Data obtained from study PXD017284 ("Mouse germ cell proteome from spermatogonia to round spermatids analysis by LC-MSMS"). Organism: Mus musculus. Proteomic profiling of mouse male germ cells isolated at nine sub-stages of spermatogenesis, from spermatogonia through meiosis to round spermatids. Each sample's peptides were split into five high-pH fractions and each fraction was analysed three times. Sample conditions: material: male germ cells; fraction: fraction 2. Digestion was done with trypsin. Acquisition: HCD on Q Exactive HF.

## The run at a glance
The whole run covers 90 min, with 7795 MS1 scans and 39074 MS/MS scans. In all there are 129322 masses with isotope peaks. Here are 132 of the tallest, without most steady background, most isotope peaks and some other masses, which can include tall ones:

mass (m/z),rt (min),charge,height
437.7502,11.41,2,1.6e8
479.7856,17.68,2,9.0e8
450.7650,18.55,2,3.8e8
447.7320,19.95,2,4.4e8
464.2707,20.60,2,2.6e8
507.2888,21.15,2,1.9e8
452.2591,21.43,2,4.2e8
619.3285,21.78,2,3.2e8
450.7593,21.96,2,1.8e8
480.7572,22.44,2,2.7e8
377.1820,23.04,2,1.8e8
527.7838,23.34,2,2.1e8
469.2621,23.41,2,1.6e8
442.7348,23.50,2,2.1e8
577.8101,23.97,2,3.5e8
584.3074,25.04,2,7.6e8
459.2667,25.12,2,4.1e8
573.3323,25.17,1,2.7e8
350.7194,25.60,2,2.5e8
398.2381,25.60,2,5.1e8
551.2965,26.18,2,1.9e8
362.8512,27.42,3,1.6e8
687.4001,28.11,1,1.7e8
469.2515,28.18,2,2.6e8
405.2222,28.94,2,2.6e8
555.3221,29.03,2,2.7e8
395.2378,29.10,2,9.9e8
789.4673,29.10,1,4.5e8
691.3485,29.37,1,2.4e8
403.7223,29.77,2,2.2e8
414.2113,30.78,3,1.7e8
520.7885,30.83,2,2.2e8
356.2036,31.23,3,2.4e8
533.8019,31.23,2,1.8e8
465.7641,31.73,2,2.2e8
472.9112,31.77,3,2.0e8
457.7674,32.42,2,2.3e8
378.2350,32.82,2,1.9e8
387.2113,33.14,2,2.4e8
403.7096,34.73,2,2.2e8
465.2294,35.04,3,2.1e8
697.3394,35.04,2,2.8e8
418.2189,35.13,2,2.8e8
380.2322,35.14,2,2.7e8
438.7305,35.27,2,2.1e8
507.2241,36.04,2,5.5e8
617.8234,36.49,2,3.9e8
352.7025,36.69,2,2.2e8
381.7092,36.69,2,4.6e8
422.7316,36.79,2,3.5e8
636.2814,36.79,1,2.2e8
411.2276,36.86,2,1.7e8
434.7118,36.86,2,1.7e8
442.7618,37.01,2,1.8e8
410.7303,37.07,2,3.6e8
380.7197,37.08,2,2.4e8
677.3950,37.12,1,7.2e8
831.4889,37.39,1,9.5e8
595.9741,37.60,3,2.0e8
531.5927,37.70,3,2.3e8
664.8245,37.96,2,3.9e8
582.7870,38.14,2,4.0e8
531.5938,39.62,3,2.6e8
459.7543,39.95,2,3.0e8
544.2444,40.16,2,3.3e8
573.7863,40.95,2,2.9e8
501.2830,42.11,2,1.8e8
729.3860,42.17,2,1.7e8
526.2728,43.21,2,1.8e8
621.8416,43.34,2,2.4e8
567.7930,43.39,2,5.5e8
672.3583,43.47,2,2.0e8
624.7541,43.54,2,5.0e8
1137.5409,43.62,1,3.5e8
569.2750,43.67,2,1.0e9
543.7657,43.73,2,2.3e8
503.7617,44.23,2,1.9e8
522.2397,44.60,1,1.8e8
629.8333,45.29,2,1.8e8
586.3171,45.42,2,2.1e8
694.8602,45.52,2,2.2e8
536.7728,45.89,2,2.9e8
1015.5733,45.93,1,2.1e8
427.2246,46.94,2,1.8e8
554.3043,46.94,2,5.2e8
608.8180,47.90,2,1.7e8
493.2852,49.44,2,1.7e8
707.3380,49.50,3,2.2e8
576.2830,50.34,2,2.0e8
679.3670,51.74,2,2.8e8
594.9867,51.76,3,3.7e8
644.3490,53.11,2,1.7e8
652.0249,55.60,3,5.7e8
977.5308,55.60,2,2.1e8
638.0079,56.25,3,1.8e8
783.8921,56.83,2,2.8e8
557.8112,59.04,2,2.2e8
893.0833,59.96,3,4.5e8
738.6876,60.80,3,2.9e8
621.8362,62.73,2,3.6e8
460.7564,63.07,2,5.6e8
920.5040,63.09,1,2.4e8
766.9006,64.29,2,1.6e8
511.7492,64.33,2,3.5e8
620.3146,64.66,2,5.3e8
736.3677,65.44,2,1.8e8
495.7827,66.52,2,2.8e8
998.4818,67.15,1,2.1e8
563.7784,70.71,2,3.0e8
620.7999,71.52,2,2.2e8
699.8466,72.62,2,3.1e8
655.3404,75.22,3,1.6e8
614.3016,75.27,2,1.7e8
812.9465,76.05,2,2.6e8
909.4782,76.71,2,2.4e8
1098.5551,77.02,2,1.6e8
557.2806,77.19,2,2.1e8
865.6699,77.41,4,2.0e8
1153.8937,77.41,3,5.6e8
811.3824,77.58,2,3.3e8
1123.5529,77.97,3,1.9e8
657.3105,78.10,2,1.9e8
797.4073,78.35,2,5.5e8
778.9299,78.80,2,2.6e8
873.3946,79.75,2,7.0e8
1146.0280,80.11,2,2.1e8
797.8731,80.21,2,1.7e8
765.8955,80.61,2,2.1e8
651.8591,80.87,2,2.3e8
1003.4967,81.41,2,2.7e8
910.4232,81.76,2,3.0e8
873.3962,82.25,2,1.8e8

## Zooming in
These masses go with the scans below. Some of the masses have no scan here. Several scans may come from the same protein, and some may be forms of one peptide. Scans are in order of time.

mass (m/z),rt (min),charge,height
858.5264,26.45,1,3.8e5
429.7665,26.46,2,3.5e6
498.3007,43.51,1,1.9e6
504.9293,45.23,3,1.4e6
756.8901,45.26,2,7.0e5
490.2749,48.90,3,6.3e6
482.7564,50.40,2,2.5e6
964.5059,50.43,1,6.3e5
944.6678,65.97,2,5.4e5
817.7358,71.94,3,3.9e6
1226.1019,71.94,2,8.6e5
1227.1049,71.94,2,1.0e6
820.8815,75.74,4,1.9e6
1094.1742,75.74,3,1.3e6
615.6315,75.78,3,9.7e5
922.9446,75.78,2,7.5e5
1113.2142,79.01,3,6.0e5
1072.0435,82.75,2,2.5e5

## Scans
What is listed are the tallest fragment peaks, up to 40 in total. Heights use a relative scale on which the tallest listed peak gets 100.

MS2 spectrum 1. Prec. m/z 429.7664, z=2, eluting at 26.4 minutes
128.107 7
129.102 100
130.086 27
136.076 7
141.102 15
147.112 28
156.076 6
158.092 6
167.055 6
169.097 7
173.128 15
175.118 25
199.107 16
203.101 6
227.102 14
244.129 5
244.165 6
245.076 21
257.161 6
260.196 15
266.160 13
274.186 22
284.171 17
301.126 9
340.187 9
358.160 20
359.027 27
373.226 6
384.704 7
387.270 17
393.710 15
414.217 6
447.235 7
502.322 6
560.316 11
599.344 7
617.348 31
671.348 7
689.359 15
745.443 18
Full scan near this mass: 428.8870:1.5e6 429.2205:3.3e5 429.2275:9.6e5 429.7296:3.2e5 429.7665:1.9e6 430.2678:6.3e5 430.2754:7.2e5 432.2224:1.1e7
Ion assignments:
* 147.112 = y1
* 260.196 = y2
* 502.322 = y4
* 617.348 = y5
* 745.443 = y6
* 373.226 = y6^2
* 599.344 = b5
* 129.102 = y1-18
* 130.086 = y1-17
* 340.187 = b3-17
* 358.160 = int. DEL
Best hit: LKDELLK
Assignment confidence: fairly high

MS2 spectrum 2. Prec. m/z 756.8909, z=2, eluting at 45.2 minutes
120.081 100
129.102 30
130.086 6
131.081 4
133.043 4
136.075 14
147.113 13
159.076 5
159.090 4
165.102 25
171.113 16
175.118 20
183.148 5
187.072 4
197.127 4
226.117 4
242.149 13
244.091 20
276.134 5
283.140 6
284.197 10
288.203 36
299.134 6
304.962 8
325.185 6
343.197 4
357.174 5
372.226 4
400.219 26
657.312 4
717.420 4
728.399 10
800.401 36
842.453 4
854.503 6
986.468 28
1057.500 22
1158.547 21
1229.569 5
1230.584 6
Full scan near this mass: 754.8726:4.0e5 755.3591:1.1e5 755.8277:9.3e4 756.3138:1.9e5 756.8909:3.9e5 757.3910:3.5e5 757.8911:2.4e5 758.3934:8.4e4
Ion assignments:
* 175.118 = y1
* 288.203 = y2
* 800.401 = y6
* 986.468 = y8
* 1057.500 = y9
* 1158.547 = y10
* 1229.569 = y11
* 171.113 = b2
* 284.197 = b3
* 242.149 = int. GLA
* 343.197 = int. GLAT
* 136.075 = Imm-Y
Best hit: IGLATAGEPYHDIR
Assignment confidence: high

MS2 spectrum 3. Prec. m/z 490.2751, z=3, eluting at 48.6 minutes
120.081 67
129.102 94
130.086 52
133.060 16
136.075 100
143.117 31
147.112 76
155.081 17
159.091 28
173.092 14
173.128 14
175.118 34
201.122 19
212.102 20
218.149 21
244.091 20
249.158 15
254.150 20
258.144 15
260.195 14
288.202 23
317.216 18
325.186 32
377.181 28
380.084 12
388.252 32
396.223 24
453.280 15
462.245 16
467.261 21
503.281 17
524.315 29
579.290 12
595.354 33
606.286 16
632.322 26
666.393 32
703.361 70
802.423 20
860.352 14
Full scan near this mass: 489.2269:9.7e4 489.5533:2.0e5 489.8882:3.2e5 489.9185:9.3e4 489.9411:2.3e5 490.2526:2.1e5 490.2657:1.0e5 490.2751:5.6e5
Ion assignments:
* 147.112 = y1
* 260.195 = y2
* 317.216 = y3
* 388.252 = y4
* 503.281 = y5
* 632.322 = y6
* 703.361 = y7
* 802.423 = y8
* 453.280 = b5
* 524.315 = b6
* 595.354 = b7
* 666.393 = b8
* 129.102 = y1-18
* 130.086 = y1-17
* 254.150 = b6-17^2
* 325.186 = b8-17^2
* 155.081 = int. PG
* 244.091 = int. DAG
* 396.223 = int. PGVAA
* 467.261 = int. PGVAAA
Best hit: KAPGVAAAVAEDAGLK with an M+1 precursor
Assignment confidence: high

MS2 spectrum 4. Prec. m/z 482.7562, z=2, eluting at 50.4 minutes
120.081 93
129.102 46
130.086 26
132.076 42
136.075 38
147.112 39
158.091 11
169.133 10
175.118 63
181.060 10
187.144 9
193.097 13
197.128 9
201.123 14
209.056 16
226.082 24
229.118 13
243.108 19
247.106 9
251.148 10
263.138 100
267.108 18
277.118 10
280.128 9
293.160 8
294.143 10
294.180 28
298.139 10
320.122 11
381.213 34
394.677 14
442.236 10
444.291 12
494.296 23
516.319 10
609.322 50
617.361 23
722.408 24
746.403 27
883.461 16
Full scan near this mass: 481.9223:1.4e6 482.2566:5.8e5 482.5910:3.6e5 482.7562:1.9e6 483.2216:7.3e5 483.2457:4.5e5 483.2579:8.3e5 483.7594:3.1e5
Ion assignments:
* 147.112 = y1
* 294.180 = y2
* 381.213 = y3
* 494.296 = y4
* 609.322 = y5
* 722.408 = y6
* 243.108 = b2
* 129.102 = y1-18
* 130.086 = y1-17
* 226.082 = b2-17
* 120.081 = Imm-F
Best hit: NQIDLSFK
Assignment confidence: high

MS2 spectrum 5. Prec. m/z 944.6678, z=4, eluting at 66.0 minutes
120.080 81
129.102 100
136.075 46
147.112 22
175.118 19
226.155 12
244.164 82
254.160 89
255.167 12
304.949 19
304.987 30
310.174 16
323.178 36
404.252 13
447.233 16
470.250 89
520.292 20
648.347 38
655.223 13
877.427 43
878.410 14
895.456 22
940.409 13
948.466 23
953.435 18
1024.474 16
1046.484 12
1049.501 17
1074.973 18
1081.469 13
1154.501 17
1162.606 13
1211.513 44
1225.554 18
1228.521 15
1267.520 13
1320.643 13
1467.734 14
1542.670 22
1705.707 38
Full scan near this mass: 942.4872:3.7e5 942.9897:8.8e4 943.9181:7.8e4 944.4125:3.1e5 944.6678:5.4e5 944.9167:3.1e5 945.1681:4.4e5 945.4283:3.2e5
Ion assignments:
* 147.112 = y1
* 310.174 = y2
* 447.233 = y3
* 1081.469 = y8
* 1228.521 = y9
* 1542.670 = y12
* 1705.707 = y13
* 953.435 = y15^2
* 1046.484 = y17^2
* 1074.973 = y18^2
* 1211.513 = y21^2
* 520.292 = b4
* 648.347 = b5
* 877.427 = b8
* 1024.474 = b9
* 1225.554 = b11
* 129.102 = y1-18
* 120.080 = Imm-F
* 136.075 = Imm-Y
Best hit: KFMIQGGDFSNQN[+0.9840]GTGGESIYGEKFEDENFHYK with an M+1 precursor
Assignment confidence: fairly high

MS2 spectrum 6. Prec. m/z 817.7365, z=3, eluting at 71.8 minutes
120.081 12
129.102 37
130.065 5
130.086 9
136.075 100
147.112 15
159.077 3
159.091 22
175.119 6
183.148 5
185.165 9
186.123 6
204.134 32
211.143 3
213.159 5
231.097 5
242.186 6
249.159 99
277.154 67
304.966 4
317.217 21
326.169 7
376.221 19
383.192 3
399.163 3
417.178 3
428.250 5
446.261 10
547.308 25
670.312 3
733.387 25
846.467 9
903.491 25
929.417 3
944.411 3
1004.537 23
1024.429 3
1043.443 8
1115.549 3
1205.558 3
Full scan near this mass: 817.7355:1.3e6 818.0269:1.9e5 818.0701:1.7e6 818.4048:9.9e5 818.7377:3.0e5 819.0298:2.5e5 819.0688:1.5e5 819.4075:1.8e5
Ion assignments:
* 147.112 = y1
* 204.134 = y2
* 317.217 = y3
* 446.261 = y4
* 547.308 = y5
* 733.387 = y6
* 903.491 = y8
* 1004.537 = y9
* 277.154 = b2
* 376.221 = b3
* 846.467 = b7
* 1205.558 = b10
* 129.102 = y1-18
* 130.086 = y1-17
* 186.123 = y2-18
* 428.250 = y4-18
* 249.159 = a2
* 159.077 = int. TG
* 185.165 = int. LV-28
* 213.159 = int. LV
* 231.097 = int. TE
* 242.186 = int. IK
* 399.163 = int. WTE-18
* 417.178 = int. WTE
* 136.075 = Imm-Y
* 159.091 = Imm-W
Best hit: YLVIKDNEDDNQTGLWTELGK
Assignment confidence: high

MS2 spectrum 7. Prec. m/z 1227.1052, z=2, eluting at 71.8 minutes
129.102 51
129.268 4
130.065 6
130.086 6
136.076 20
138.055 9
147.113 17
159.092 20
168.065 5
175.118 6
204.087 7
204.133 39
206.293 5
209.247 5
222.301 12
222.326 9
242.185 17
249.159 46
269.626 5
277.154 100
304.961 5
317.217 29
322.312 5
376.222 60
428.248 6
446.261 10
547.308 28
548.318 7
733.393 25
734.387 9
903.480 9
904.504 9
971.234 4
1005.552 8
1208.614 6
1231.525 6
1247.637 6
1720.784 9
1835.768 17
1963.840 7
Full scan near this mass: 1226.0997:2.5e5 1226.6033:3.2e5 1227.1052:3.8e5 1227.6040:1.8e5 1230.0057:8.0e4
Ion assignments:
* 147.113 = y1
* 204.133 = y2
* 317.217 = y3
* 446.261 = y4
* 547.308 = y5
* 733.393 = y6
* 277.154 = b2
* 376.222 = b3
* 129.102 = y1-18
* 130.086 = y1-17
* 428.248 = y4-18
* 249.159 = a2
* 242.185 = int. IK
* 136.076 = Imm-Y
* 159.092 = Imm-W
Best hit: YLVIKDNEDDNQTGLWTELGK with an M+2 precursor
Assignment confidence: medium
Other contenders: YLVIKDNEDDN[+0.9840]QTGLWTELGK with an M+1 precursor - very low; YLVIKDNEDDNQ[+0.9840]TGLWTELGK with an M+1 precursor - very low

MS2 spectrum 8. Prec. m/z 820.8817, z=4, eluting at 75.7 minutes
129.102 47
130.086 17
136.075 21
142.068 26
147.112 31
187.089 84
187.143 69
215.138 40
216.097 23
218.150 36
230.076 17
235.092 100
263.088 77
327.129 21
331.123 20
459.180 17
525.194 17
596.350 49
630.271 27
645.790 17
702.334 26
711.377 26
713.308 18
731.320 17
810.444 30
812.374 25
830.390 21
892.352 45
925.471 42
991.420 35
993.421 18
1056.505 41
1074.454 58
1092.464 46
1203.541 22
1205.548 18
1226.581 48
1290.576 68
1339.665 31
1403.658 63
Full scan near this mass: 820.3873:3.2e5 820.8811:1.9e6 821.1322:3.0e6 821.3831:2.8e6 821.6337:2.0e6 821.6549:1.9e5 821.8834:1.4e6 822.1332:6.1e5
Ion assignments:
* 147.112 = y1
* 218.150 = y2
* 596.350 = y5
* 711.377 = y6
* 810.444 = y7
* 925.471 = y8
* 1056.505 = y9
* 1203.541 = y10
* 1290.576 = y11
* 645.790 = y11^2
* 1403.658 = y12
* 702.334 = y12^2
* 263.088 = b2
* 892.352 = b8
* 991.420 = b9
* 1092.464 = b10
* 1205.548 = b11
* 129.102 = y1-18
* 130.086 = y1-17
* 1226.581 = y11-64
* 1339.665 = y12-64
* 1074.454 = b10-18
* 235.092 = a2
* 187.143 = int. TI-28
* 215.138 = int. TI
* 216.097 = int. TN
* 230.076 = int. ND
* 331.123 = int. TND
Best hit: MMVDKDGDVTITNDGATILSM[+15.9949]MDVDHQIAK
Assignment confidence: fairly high
Other contenders: MMVDKDGDVTITNDGATILSMM[+15.9949]DVDHQIAK - very low

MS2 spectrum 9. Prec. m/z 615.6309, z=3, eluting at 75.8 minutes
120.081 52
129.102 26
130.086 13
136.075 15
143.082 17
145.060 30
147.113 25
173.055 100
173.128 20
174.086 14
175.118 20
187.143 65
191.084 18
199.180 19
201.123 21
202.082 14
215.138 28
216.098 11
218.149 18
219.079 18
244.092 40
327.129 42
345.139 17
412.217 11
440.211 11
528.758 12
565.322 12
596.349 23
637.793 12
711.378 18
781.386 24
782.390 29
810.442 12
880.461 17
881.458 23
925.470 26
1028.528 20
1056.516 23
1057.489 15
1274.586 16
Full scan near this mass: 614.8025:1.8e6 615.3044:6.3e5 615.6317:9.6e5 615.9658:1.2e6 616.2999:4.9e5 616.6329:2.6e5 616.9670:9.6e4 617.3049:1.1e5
Compared with scan 8, this peptide measures about 1435.63 Da lighter. Recurring here: that scan's y1, y2, y5, y6, y7, y8 and y9.
Ion assignments:
* 147.113 = y1
* 218.149 = y2
* 596.349 = y5
* 711.378 = y6
* 810.442 = y7
* 925.470 = y8
* 1056.516 = y9
* 528.758 = y9^2
* 1274.586 = y11
* 637.793 = y11^2
* 173.055 = b2
* 244.092 = b3
* 345.139 = b4
* 129.102 = y1-18
* 130.086 = y1-17
* 201.123 = y2-17
* 327.129 = b4-18
* 440.211 = b5-18
* 145.060 = a2
* 216.098 = a3
* 187.143 = int. TI-28
* 191.084 = int. SM-28
* 215.138 = int. TI
* 219.079 = int. SM
Best hit: DGATILSMMDVDHQIAK
Assignment confidence: high

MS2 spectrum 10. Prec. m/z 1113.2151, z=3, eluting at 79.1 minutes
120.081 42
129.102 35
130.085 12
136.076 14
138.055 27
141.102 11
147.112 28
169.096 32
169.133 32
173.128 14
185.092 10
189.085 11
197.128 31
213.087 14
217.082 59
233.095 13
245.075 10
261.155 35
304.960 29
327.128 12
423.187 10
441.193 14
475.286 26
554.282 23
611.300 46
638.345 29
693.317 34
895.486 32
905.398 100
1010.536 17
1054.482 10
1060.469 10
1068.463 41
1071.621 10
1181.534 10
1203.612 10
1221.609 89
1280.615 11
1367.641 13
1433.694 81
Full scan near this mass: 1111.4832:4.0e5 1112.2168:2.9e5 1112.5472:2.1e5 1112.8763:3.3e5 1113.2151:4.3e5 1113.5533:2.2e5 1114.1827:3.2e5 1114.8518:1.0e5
Ion assignments:
* 147.112 = y1
* 261.155 = y3
* 475.286 = y5
* 638.345 = y6
* 895.486 = y9
* 1221.609 = y12
* 611.300 = y12^2
* 1433.694 = y14
* 245.075 = b2
* 441.193 = b4
* 554.282 = b5
* 129.102 = y1-18
* 130.085 = y1-17
* 1203.612 = y12-18
* 423.187 = b4-18
* 217.082 = a2
* 141.102 = int. PA-28
* 169.096 = int. PA
* 169.133 = int. PV-28
* 185.092 = int. DP-28
* 197.128 = int. PV
* 213.087 = int. DP
* 327.128 = int. DPN
* 693.317 = int. PTHVEE
* 120.081 = Imm-F
* 136.076 = Imm-Y
Best hit: EDPVLQVPTHVEEPAFLPDPNDGSLYTLGGK with an M+3 precursor
Assignment confidence: medium
Other contenders: EDPVLQ[+0.9840]VPTHVEEPAFLPDPNDGSLYTLGGK with an M+2 precursor - very low

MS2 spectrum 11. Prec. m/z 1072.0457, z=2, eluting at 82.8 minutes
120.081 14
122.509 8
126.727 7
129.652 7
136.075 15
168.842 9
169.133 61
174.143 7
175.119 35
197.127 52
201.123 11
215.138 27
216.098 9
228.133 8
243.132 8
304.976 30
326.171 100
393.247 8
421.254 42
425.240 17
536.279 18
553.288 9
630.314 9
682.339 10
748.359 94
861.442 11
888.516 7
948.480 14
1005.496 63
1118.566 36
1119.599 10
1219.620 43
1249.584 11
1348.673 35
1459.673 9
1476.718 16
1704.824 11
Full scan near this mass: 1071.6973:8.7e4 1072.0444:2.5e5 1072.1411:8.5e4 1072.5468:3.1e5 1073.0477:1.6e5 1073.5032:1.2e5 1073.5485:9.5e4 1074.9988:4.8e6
Ion assignments:
* 175.119 = y1
* 421.254 = y3
* 536.279 = y4
* 748.359 = y6
* 861.442 = y7
* 948.480 = y8
* 1005.496 = y9
* 1118.566 = y10
* 1219.620 = y11
* 1348.673 = y12
* 1476.718 = y13
* 1704.824 = y15
* 243.132 = b2
* 1459.673 = y13-17
* 215.138 = a2
* 169.133 = int. PV-28
* 197.127 = int. PV
* 201.123 = int. SI
* 228.133 = int. VQ
* 326.171 = int. PVE
* 425.240 = int. PVEV
* 682.339 = int. PVEVQE
* 120.081 = Imm-F
Best hit: ELPVEVQETLGSIPDDFVR
Assignment confidence: high

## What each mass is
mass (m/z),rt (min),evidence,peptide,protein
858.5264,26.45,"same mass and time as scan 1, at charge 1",LKDELLK,Glmn (or a close relative)
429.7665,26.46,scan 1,LKDELLK,Glmn (or a close relative)
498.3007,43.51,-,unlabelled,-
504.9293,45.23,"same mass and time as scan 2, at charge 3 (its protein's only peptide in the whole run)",IGLATAGEPYHDIR,Bap1 (rests on one peptide)
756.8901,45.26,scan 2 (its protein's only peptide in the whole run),IGLATAGEPYHDIR,Bap1 (rests on one peptide)
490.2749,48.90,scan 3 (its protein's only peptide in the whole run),KAPGVAAAVAEDAGLK with an M+1 precursor,Dcun1d5 (rests on one peptide)
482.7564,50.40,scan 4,NQIDLSFK,Glmn
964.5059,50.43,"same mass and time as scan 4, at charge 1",NQIDLSFK,Glmn
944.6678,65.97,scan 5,KFMIQGGDFSNQN[+0.9840]GTGGESIYGEKFEDENFHYK with an M+1 precursor,Ppid
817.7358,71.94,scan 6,YLVIKDNEDDNQTGLWTELGK,Glmn
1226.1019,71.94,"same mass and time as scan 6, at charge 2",YLVIKDNEDDNQTGLWTELGK,Glmn
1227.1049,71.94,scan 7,YLVIKDNEDDNQTGLWTELGK with an M+2 precursor (uncertain),Glmn
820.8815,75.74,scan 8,MMVDKDGDVTITNDGATILSM[+15.9949]MDVDHQIAK (site uncertain),Cct5
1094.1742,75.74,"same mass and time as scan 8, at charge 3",MMVDKDGDVTITNDGATILSM[+15.9949]MDVDHQIAK (site uncertain),Cct5
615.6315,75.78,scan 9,DGATILSMMDVDHQIAK,Cct5
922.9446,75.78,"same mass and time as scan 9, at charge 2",DGATILSMMDVDHQIAK,Cct5
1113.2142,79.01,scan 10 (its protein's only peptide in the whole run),EDPVLQVPTHVEEPAFLPDPNDGSLYTLGGK with an M+3 precursor (uncertain),Ern1 (rests on one peptide)
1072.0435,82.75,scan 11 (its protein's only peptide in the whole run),ELPVEVQETLGSIPDDFVR,Ern1 (rests on one peptide)

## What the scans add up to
- Scans 1, 4, 6 and 7: 3 peptides of Glomulin (Glmn, Q8BZM1). These scans cover residues 203-209, 425-432 and 478-498 of its 596 residues. 1 of the peptides could also come from a close relative.
- Scans 8 and 9: 2 peptides of T-complex protein 1 subunit epsilon (Cct5, P80316). These scans cover residues 60-89 of its 541 residues.
- Scans 10 and 11: 2 peptides of Serine/threonine-protein kinase/endoribonuclease IRE1 (Ern1, Q9EQY0). These scans cover residues 60-90 and 913-931 of its 977 residues.